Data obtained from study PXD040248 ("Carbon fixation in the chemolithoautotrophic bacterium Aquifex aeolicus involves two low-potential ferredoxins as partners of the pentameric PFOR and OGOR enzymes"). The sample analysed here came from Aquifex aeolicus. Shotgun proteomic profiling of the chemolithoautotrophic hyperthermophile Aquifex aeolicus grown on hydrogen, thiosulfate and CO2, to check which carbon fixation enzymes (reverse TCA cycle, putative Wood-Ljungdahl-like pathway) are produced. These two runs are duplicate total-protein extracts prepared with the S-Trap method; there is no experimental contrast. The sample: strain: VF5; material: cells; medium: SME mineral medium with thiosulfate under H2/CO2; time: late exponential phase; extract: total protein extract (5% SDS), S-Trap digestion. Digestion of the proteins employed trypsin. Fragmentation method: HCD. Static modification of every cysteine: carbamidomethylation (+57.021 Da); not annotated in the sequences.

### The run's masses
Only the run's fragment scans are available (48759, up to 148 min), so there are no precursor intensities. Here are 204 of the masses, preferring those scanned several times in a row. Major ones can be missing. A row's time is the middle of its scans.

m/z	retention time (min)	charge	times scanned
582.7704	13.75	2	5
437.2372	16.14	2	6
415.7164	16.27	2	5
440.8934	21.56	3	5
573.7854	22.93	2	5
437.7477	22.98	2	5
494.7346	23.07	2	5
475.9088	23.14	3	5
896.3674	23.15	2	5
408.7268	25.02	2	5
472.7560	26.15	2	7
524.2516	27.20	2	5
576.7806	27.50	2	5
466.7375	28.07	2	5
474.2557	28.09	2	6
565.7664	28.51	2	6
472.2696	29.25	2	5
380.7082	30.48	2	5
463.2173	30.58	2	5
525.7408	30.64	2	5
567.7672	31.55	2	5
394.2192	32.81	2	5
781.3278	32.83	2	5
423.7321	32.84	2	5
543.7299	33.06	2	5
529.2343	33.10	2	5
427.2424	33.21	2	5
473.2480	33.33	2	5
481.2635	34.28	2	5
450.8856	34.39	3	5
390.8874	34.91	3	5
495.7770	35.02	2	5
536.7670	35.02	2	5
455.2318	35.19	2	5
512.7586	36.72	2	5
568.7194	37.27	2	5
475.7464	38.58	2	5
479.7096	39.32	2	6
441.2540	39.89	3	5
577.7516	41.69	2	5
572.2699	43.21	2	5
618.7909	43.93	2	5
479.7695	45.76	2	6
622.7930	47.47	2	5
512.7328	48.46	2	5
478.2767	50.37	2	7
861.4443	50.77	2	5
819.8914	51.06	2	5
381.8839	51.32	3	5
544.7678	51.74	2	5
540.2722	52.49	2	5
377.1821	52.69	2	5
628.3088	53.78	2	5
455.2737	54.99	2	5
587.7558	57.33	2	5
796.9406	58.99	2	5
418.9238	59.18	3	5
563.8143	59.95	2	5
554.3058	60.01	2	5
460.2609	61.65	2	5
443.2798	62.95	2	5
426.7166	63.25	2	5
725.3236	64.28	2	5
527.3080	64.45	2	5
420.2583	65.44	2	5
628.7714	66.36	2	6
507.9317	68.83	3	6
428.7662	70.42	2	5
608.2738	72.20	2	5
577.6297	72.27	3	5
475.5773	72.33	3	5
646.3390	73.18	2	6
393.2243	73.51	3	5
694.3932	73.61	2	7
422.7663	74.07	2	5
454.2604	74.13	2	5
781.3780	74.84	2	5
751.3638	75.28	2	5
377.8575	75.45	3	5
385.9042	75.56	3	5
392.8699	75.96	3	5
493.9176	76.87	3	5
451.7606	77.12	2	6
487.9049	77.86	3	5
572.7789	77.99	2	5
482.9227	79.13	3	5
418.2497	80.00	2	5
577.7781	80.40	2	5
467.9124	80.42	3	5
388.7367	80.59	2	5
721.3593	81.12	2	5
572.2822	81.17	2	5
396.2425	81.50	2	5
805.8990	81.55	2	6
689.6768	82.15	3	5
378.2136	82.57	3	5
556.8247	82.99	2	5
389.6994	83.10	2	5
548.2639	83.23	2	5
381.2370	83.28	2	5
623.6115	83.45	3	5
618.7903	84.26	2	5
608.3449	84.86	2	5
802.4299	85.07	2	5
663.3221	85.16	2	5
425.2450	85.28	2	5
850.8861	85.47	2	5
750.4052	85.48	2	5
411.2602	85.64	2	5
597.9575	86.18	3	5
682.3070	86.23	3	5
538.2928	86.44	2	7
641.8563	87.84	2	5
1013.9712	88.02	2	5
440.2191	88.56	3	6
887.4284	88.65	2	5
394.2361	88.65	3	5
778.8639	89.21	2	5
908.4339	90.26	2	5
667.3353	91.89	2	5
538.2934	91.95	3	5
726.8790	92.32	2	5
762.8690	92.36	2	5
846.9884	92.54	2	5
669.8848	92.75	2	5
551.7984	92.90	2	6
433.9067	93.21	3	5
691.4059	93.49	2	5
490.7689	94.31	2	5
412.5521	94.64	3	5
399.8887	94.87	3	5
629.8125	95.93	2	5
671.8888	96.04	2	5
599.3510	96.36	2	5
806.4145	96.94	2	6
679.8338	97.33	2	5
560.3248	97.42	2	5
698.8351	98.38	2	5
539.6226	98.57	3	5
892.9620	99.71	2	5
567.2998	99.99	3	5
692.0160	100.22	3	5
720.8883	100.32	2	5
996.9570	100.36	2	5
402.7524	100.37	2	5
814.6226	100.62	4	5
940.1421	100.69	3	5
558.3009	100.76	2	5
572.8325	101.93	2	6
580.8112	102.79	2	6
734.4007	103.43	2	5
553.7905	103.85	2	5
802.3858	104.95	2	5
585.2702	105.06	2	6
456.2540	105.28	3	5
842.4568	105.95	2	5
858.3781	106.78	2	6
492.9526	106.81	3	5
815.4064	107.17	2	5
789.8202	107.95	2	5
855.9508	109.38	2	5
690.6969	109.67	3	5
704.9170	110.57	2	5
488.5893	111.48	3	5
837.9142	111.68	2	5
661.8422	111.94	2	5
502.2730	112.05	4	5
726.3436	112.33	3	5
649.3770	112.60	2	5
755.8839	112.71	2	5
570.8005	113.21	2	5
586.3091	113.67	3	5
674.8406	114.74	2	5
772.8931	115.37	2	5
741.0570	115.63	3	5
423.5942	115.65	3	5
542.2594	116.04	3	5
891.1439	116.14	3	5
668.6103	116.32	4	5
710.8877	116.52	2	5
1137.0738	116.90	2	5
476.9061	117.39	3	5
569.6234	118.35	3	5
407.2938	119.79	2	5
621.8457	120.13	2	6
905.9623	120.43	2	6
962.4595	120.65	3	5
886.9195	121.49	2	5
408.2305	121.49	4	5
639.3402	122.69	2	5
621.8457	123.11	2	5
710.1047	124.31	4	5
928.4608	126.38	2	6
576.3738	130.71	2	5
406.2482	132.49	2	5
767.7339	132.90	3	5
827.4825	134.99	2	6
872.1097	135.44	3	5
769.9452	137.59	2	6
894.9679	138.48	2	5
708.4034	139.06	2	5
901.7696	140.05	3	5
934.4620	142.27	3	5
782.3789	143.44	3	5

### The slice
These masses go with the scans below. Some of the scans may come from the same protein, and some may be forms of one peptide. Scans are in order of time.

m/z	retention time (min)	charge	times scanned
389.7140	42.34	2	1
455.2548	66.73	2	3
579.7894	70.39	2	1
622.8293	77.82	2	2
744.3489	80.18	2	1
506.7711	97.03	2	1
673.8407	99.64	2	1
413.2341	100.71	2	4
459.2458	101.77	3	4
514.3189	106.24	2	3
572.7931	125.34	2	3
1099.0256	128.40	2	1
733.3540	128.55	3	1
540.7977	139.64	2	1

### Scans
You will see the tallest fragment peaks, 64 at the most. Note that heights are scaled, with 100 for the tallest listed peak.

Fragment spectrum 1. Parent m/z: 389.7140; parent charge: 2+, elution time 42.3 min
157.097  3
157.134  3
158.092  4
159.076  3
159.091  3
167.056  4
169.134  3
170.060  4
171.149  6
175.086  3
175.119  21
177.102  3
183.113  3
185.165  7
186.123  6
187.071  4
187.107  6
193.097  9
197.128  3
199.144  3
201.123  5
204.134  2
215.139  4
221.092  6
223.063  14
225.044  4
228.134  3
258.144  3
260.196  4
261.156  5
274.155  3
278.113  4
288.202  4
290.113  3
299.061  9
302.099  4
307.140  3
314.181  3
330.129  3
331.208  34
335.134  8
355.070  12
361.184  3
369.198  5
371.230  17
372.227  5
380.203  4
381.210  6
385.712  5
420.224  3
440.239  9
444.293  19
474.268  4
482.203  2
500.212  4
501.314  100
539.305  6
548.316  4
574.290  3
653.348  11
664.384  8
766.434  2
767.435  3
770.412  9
Ion assignments: 175.119 (y1 +R); 331.208 (y3 +GV); 444.293 (y4 +I); 501.314 (y5 +G); 664.384 (y6 +Y); 278.113 (b3 +GGY); 335.134 (b4 +G); 158.092 (y1-NH3); 314.181 (y3-NH3); 307.140 (a4); 157.097 (internal-GV); 193.097 (internal-GY-CO); 221.092 (internal-GY); 228.134 (internal-GIG)
Leading candidate: GGYGIGVR, 0.99
From: Outer membrane protein assembly factor BamA (omp, O67326)
Likely also present: ADDVINVAGHR, charge 3, m/z 389.54; its peaks: 187.071 (b2); 302.099 (b3); 369.198 (y3); 440.239 (y4); 539.305 (y5); 653.348 (y6); 766.434 (y7)

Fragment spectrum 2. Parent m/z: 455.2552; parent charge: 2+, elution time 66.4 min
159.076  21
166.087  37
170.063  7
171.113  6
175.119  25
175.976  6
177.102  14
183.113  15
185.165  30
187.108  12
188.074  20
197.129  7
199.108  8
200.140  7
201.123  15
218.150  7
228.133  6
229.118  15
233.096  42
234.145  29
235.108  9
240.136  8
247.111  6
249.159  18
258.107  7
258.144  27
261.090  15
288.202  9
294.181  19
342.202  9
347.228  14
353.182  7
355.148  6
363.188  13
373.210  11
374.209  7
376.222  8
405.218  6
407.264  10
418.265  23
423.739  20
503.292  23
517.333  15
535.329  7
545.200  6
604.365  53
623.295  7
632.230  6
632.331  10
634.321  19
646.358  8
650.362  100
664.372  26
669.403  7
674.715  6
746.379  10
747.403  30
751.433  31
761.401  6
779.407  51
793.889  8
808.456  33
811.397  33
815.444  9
Ion assignments: 234.145 (y2 +SK); 347.228 (y3 +L); 418.265 (y4 +A); 517.333 (y5 +V); 604.365 (y6 +S); 751.433 (y7 +F); 376.222 (y7^2); 808.456 (y8 +G); 159.076 (b2 +TG); 201.123 (y4-NH3^2); 240.136 (internal-SVA-H2O); 258.144 (internal-SVA)
Leading candidate: TGFSVALSK, 0.99
From: Outer membrane protein assembly factor BamA (omp, O67326)

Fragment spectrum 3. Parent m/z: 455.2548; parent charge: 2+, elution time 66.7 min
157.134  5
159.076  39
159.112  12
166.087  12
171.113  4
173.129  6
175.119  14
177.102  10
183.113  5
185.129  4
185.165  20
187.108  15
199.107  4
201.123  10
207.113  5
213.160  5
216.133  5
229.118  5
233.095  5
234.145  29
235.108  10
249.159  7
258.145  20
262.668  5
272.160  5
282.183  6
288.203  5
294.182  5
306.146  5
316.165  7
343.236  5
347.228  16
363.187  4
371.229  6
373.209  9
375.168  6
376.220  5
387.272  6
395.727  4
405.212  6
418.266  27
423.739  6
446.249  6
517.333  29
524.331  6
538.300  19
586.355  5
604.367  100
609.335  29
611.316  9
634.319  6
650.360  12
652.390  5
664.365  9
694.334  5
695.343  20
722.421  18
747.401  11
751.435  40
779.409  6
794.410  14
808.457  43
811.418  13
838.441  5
Same precursor as scan 2 and at about the same time. Shared peaks include scan 2's y2, y3, y4, y5, y6, y7, y7^2 and y8.
Ion assignments: 234.145 (y2 +SK); 347.228 (y3 +L); 418.266 (y4 +A); 517.333 (y5 +V); 604.367 (y6 +S); 751.435 (y7 +F); 376.220 (y7^2); 808.457 (y8 +G); 159.076 (b2 +TG); 306.146 (b3 +F); 216.133 (y2-H2O); 201.123 (y4-NH3^2); 586.355 (y6-H2O); 395.727 (y8-H2O^2); 375.168 (b4-H2O); 446.249 (precursor-H2O^2); 157.134 (internal-AL-CO); 159.112 (internal-SV-CO); 171.113 (internal-VA); 185.129 (internal-AL); 187.108 (internal-SV); 207.113 (internal-FS-CO); 235.108 (internal-FS); 258.145 (internal-SVA); 272.160 (internal-ALS); 371.229 (internal-SVAL); 405.212 (internal-FSVA)
Leading candidate: TGFSVALSK, 0.99
From: Outer membrane protein assembly factor BamA (omp, O67326)

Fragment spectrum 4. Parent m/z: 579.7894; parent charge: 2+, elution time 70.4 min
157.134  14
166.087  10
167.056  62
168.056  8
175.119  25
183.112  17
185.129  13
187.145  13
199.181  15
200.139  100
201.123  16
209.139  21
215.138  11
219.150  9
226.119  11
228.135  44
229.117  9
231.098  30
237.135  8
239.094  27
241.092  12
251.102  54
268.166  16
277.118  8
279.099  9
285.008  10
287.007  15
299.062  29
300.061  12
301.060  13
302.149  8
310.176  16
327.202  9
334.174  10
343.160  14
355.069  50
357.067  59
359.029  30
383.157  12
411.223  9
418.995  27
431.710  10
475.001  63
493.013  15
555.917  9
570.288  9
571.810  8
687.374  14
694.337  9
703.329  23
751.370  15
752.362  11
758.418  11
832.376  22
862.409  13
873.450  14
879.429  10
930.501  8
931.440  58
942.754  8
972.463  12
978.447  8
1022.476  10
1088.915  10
Ion assignments: 310.176 (y2 +YK); 411.223 (y3 +T); 703.329 (y5 +YE); 832.376 (y6 +E); 931.440 (y7 +V); 228.135 (b2 +NL); 327.202 (b3 +V); 343.160 (y5-H2O^2); 200.139 (a2)
Leading candidate: NLVEYETYK, 0.99
From: DUF2357 domain-containing protein (aq_645, O66886)

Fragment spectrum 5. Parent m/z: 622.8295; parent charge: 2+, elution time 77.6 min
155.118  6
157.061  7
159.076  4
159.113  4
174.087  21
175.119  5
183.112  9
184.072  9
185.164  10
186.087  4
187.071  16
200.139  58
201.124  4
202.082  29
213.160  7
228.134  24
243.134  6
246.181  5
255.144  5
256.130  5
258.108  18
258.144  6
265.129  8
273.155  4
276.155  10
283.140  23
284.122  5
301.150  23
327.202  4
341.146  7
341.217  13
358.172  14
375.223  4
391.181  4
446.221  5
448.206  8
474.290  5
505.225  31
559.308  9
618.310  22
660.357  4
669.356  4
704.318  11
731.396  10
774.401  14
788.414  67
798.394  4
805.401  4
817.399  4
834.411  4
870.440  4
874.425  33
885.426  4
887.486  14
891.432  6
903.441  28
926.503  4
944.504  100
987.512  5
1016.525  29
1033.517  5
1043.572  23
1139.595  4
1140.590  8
Ion assignments: 276.155 (y2 +EK); 391.181 (y3 +D); 448.206 (y4 +G); 505.225 (y5 +G); 618.310 (y6 +L); 731.396 (y7 +L); 788.414 (y8 +G); 887.486 (y9 +V); 944.504 (y10 +G); 1043.572 (y11 +V); 202.082 (b2 +NS); 301.150 (b3 +V); 358.172 (b4 +G); 258.144 (y2-H2O); 184.072 (b2-H2O); 283.140 (b3-H2O); 284.122 (b3-NH3); 341.146 (b4-NH3); 174.087 (a2); 273.155 (a3); 228.134 (internal-LGG); 327.202 (internal-GVGL); 341.217 (internal-GLLG)
Leading candidate: NSVGVGLLGGDEK, 0.99
From: Outer membrane protein assembly factor BamA (omp, O67326)

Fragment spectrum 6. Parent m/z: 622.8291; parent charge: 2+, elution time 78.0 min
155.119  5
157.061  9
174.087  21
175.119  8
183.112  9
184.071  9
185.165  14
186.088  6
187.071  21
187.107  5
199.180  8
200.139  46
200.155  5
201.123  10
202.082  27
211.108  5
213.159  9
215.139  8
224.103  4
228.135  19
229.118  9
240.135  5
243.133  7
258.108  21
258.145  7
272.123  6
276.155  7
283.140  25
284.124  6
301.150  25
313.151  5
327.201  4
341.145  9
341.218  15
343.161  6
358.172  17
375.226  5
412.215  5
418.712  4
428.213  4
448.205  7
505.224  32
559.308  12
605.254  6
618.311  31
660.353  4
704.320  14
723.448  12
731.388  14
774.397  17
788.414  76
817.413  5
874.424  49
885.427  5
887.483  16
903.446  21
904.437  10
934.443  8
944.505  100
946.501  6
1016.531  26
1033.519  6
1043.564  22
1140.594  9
Same precursor as scan 5 and at about the same time. Shared peaks include scan 5's y4, y5, y6, y7, y8, y9, y10 and y11.
Ion assignments: 276.155 (y2 +EK); 448.205 (y4 +GD); 505.224 (y5 +G); 618.311 (y6 +L); 731.388 (y7 +L); 788.414 (y8 +G); 887.483 (y9 +V); 944.505 (y10 +G); 1043.564 (y11 +V); 202.082 (b2 +NS); 301.150 (b3 +V); 358.172 (b4 +G); 258.145 (y2-H2O); 184.071 (b2-H2O); 283.140 (b3-H2O); 284.124 (b3-NH3); 341.145 (b4-NH3); 174.087 (a2); 187.107 (internal-SV); 228.135 (internal-LGG); 327.201 (internal-GVGL); 341.218 (internal-GLLG); 343.161 (internal-LGGD)
Leading candidate: NSVGVGLLGGDEK, 0.99
From: Outer membrane protein assembly factor BamA (omp, O67326)

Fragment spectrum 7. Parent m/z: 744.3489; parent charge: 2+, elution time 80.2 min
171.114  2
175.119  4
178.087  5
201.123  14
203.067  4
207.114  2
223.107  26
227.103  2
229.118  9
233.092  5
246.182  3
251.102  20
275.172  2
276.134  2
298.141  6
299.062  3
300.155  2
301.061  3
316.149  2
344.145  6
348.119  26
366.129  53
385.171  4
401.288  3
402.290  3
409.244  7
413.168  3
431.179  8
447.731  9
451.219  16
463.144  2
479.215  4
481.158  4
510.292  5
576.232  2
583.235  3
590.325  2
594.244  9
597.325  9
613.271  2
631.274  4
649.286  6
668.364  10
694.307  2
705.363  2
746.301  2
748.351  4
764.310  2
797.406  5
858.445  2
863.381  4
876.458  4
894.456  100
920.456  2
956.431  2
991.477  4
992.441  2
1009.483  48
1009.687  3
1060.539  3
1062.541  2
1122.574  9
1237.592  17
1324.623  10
Ion assignments: 246.182 (y2 +VK); 409.244 (y3 +Y); 510.292 (y4 +T); 597.325 (y5 +S); 668.364 (y6 +A); 797.406 (y7 +E); 894.456 (y8 +P); 447.731 (y8^2); 1009.483 (y9 +D); 1122.574 (y10 +I); 1237.592 (y11 +D); 1324.623 (y12 +S); 251.102 (b2 +YS); 366.129 (b3 +D); 479.215 (b4 +I); 594.244 (b5 +D); 876.458 (y8-H2O); 991.477 (y9-H2O); 233.092 (b2-H2O); 348.119 (b3-H2O); 576.232 (b5-H2O); 223.107 (a2); 451.219 (a4); 201.123 (internal-DI-CO); 203.067 (internal-SD); 227.103 (internal-PE); 229.118 (internal-DI); 298.141 (internal-PEA); 316.149 (internal-SDI); 344.145 (internal-DID); 385.171 (internal-PEAS); 413.168 (internal-DPEA); 431.179 (internal-SDID); 649.286 (internal-PEASTY)
Leading candidate: YSDIDPEASTYVK, 0.99
From: Outer membrane protein assembly factor BamA (omp, O67326)

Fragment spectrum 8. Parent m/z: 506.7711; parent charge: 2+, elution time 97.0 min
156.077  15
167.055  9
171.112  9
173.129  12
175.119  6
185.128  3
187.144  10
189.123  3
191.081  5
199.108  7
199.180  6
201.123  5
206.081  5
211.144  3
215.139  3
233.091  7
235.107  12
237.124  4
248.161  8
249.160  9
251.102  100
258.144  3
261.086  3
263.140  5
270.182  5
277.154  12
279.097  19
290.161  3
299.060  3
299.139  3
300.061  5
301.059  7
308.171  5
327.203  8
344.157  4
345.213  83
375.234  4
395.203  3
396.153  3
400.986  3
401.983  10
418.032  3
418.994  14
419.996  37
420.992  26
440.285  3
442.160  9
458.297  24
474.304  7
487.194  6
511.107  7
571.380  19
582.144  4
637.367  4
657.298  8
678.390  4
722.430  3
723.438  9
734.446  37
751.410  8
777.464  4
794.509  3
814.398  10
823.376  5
Ion assignments: 248.161 (y2 +TK); 345.213 (y3 +P); 458.297 (y4 +L); 571.380 (y5 +L); 734.446 (y6 +Y); 279.097 (b2 +DY); 442.160 (b3 +Y); 327.203 (y3-H2O); 440.285 (y4-H2O); 261.086 (b2-H2O); 251.102 (a2); 171.112 (internal-PT-CO); 199.108 (internal-PT); 211.144 (internal-LP); 249.160 (internal-YL-CO); 277.154 (internal-YL)
Leading candidate: DYYLLPTK, 0.99
From: Outer membrane protein assembly factor BamA (omp, O67326)

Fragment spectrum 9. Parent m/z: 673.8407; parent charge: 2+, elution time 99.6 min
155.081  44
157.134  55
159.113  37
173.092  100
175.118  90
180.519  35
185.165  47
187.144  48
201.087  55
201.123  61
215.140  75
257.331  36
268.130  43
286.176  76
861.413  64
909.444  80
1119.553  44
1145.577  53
Ion assignments: no ion series assigned
Leading candidate: unknown

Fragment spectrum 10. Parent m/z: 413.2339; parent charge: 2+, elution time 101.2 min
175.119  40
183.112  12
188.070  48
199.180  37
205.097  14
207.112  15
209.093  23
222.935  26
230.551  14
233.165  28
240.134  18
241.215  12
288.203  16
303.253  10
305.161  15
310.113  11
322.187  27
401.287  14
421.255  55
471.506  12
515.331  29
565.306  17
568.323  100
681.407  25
Ion assignments: 175.119 (y1 +R); 322.187 (y2 +F); 421.255 (y3 +V); 568.323 (y4 +F); 681.407 (y5 +L); 305.161 (y2-NH3); 240.134 (b3-H2O)
Leading candidate: GSLFVFR, 0.99
From: Outer membrane protein assembly factor BamA (omp, O67326)

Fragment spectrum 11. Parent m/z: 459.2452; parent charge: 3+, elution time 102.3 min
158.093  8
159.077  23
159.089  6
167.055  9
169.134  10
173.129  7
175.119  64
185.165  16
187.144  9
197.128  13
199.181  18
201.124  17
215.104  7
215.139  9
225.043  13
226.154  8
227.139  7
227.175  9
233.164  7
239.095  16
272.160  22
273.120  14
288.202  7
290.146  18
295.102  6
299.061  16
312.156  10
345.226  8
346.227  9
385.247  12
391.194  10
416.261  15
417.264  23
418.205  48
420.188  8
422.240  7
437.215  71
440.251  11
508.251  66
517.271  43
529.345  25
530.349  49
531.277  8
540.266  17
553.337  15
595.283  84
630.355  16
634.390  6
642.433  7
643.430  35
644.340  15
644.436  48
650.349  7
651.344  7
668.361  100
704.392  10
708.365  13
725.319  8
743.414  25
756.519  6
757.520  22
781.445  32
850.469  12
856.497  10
Ion assignments: 175.119 (y1 +R); 290.146 (y2 +D); 437.215 (y3 +F); 508.251 (y4 +A); 595.283 (y5 +S); 708.365 (y6 +L); 226.154 (b2 +KP); 440.251 (b4 +VD); 553.337 (b5 +L); 668.361 (b6 +D); 781.445 (b7 +L); 158.093 (y1-NH3); 273.120 (y2-NH3); 420.188 (y3-NH3); 422.240 (b4-H2O); 650.349 (b6-H2O); 850.469 (b8-H2O); 159.077 (internal-SA); 169.134 (internal-PV-CO); 173.129 (internal-LS-CO); 197.128 (internal-PV); 201.124 (internal-LS); 215.104 (internal-VD); 272.160 (internal-LSA); 312.156 (internal-PVD); 540.266 (internal-PVDLD)
Leading candidate: KPVDLDLSAFDR, 0.99
From: Outer membrane protein assembly factor BamA (omp, O67326)

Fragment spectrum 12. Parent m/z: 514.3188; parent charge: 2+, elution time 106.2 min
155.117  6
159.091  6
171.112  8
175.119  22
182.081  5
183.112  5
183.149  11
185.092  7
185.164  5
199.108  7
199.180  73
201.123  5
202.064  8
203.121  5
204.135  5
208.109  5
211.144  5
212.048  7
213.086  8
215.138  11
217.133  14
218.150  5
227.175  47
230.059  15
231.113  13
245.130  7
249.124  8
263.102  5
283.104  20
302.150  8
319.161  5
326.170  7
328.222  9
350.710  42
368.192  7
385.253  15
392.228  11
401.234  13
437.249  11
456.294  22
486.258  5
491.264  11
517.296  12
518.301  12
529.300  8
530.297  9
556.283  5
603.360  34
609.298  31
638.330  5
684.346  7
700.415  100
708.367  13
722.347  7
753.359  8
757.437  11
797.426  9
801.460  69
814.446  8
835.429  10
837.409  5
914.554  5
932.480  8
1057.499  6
Ion assignments: 175.119 (y1 +R); 385.253 (y3 +PI); 456.294 (y4 +A); 603.360 (y5 +F); 700.415 (y6 +P); 350.710 (y6^2); 801.460 (y7 +T); 401.234 (y7^2); 914.554 (y8 +I); 227.175 (b2 +II); 328.222 (b3 +T); 392.228 (y7-H2O^2); 199.180 (a2); 171.112 (internal-TP-CO); 183.149 (internal-PI-CO); 199.108 (internal-TP); 211.144 (internal-PI); 215.138 (internal-IT); 217.133 (internal-PF-CO); 245.130 (internal-PF)
Leading candidate: IITPFAPIR, 0.99
From: Outer membrane protein assembly factor BamA (omp, O67326)

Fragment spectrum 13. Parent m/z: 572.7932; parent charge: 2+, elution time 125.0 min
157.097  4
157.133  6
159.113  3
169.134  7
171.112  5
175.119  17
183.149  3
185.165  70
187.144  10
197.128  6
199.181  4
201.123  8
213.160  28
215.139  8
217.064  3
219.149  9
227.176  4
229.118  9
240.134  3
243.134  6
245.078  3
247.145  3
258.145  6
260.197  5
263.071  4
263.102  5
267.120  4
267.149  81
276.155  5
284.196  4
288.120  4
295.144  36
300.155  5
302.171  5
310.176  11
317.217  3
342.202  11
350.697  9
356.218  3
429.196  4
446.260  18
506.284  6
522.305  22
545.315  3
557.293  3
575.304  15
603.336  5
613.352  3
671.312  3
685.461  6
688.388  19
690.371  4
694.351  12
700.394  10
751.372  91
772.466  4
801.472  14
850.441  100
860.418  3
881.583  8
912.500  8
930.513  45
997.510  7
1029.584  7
Ion assignments: 175.119 (y1 +R); 522.305 (y4 +FSI); 694.351 (y6 +GD); 751.372 (y7 +G); 850.441 (y8 +V); 997.510 (y9 +F); 295.144 (b2 +FF); 267.149 (a2); 157.097 (internal-VG); 201.123 (internal-SI); 219.149 (internal-FV-CO); 247.145 (internal-FV); 263.102 (internal-DF)
Leading candidate: FFVGGDFSIR, 0.99
From: Outer membrane protein assembly factor BamA (omp, O67326)

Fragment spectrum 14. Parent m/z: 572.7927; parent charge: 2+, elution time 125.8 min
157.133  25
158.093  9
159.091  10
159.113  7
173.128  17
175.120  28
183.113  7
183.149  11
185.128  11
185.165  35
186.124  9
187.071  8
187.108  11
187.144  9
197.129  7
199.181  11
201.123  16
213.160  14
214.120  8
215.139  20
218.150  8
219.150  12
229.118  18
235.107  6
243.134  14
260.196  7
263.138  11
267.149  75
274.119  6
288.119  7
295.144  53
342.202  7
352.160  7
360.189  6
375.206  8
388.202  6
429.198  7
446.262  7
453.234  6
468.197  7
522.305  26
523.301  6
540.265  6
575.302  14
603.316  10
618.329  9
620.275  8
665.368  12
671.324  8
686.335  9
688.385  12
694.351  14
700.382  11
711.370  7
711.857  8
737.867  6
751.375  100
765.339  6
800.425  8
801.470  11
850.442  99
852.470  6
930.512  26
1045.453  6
The same precursor as scan 13. Shared peaks include that scan's b2, y1, y4, y6, y7 and y8.
Ion assignments: 175.120 (y1 +R); 522.305 (y4 +FSI); 694.351 (y6 +GD); 751.375 (y7 +G); 850.442 (y8 +V); 295.144 (b2 +FF); 158.093 (y1-NH3); 267.149 (a2); 173.128 (internal-SI-CO); 183.113 (internal-SI-H2O); 201.123 (internal-SI); 214.120 (internal-VGG); 235.107 (internal-FS)
Leading candidate: FFVGGDFSIR, 0.99
From: Outer membrane protein assembly factor BamA (omp, O67326)

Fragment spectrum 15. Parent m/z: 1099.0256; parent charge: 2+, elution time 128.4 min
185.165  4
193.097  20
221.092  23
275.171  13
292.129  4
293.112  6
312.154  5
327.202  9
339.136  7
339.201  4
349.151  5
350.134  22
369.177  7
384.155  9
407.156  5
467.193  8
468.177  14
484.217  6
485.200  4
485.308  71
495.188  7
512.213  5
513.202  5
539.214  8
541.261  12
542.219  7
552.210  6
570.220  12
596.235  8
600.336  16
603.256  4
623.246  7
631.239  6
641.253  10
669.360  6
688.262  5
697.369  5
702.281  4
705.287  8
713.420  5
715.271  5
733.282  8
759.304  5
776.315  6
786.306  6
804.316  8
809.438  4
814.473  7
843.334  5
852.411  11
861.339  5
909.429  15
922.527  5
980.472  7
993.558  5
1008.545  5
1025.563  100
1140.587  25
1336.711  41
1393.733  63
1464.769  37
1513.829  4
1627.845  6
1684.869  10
Ion assignments: 275.171 (y3 +GAK); 485.308 (y5 +PI); 600.336 (y6 +D); 713.420 (y7 +L); 814.473 (y8 +T); 1025.563 (y10 +PN); 1140.587 (y11 +D); 1336.711 (y13 +PV); 1393.733 (y14 +G); 697.369 (y14^2); 1464.769 (y15 +A); 1627.845 (y16 +Y); 1684.869 (y17 +G); 221.092 (b2 +GY); 350.134 (b3 +E); 513.202 (b4 +Y); 570.220 (b5 +G); 733.282 (b6 +Y); 804.316 (b7 +A); 861.339 (b8 +G); 1008.545 (y10-NH3); 980.472 (y19-NH3^2); 495.188 (b4-H2O); 552.210 (b5-H2O); 715.271 (b6-H2O); 786.306 (b7-H2O); 843.334 (b8-H2O); 193.097 (a2); 485.200 (a4); 705.287 (a6); 292.129 (internal-GYA); 293.112 (internal-YE); 312.154 (internal-PVD); 339.201 (internal-PIGA); 349.151 (internal-GYAG); 369.177 (internal-GPVD); 384.155 (internal-YGY); 541.261 (internal-PNTLD)
Leading candidate: GYEYGYAGPVDPNTLDPIGAK, 0.99
From: Outer membrane protein assembly factor BamA (omp, O67326)

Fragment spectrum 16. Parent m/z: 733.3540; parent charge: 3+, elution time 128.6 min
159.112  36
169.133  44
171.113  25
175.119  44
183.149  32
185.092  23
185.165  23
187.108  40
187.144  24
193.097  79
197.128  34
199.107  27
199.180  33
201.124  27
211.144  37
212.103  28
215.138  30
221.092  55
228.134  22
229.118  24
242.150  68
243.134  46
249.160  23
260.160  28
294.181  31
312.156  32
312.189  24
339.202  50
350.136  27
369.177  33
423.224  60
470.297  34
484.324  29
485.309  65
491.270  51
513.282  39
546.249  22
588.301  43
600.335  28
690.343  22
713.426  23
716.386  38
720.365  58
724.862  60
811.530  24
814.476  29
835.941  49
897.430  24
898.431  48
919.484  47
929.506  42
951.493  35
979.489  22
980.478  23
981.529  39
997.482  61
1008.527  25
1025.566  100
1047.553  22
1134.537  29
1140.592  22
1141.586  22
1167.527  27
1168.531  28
Ion assignments: 485.309 (y5); 600.335 (y6 +D); 713.426 (y7 +L); 814.476 (y8 +T); 1025.566 (y10 +PN); 513.282 (y10^2); 1140.592 (y11 +D); 221.092 (b2 +GY); 350.136 (b3 +E); 201.124 (y2-NH3); 1008.527 (y10-NH3); 980.478 (y19-NH3^2); 193.097 (a2); 242.150 (internal-IGA); 312.156 (internal-PVD); 339.202 (internal-PIGA); 369.177 (internal-GPVD); 1141.586 (y11 13C)
Leading candidate: GYEYGYAGPVDPNTLDPIGAK picked at isotope +1, 0.90
From: Outer membrane protein assembly factor BamA (omp, O67326)

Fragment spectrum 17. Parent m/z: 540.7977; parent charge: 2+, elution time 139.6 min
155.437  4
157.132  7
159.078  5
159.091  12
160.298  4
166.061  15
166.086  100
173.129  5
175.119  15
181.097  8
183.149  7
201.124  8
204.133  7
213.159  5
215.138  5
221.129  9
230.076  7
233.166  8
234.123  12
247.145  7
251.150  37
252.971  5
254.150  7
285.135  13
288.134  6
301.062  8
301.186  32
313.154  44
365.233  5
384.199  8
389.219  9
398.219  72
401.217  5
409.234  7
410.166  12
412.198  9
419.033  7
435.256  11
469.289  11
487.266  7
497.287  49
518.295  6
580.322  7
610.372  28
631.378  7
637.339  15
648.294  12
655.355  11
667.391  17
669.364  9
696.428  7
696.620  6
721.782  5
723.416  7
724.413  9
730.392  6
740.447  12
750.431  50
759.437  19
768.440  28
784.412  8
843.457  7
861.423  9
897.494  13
Ion assignments: 166.086 (y1 +F); 313.154 (y2 +F); 251.150 (b2 +IH); 398.219 (b3 +F); 497.287 (b4 +V); 610.372 (b5 +L); 667.391 (b6 +G); 768.440 (b7 +T); 750.431 (b7-H2O); 897.494 (b8-H2O); 469.289 (a4); 740.447 (a7); 213.159 (internal-VL); 247.145 (internal-FV); 285.135 (internal-HF)
Leading candidate: IHFVLGTFF, 0.99
From: Outer membrane protein assembly factor BamA (omp, O67326)

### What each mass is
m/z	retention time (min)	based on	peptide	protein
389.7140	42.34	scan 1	GGYGIGVR	omp
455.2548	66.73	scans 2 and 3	TGFSVALSK	omp
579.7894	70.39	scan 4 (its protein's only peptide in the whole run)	NLVEYETYK	DUF2357 domain-containing protein (O66886) (rests on one peptide)
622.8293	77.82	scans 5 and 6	NSVGVGLLGGDEK	omp
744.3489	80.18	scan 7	YSDIDPEASTYVK	omp
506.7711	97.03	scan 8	DYYLLPTK	omp
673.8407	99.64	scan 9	unknown	-
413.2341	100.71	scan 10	GSLFVFR	omp
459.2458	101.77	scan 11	KPVDLDLSAFDR	omp
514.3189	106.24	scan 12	IITPFAPIR	omp
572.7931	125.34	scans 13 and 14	FFVGGDFSIR	omp
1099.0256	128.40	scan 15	GYEYGYAGPVDPNTLDPIGAK	omp
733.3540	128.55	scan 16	GYEYGYAGPVDPNTLDPIGAK picked at isotope +1	omp
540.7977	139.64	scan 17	IHFVLGTFF	omp

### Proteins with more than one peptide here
- Scans 1, 2, 3, 5, 6, 7, 8, 10, 11, 12, 13, 14, 15, 16 and 17: 11 peptides of Outer membrane protein assembly factor BamA (omp, O67326). These scans cover residues 506-517, 529-537, 556-568, 589-616, 662-692, 735-751 and 770-778 of its 778 residues.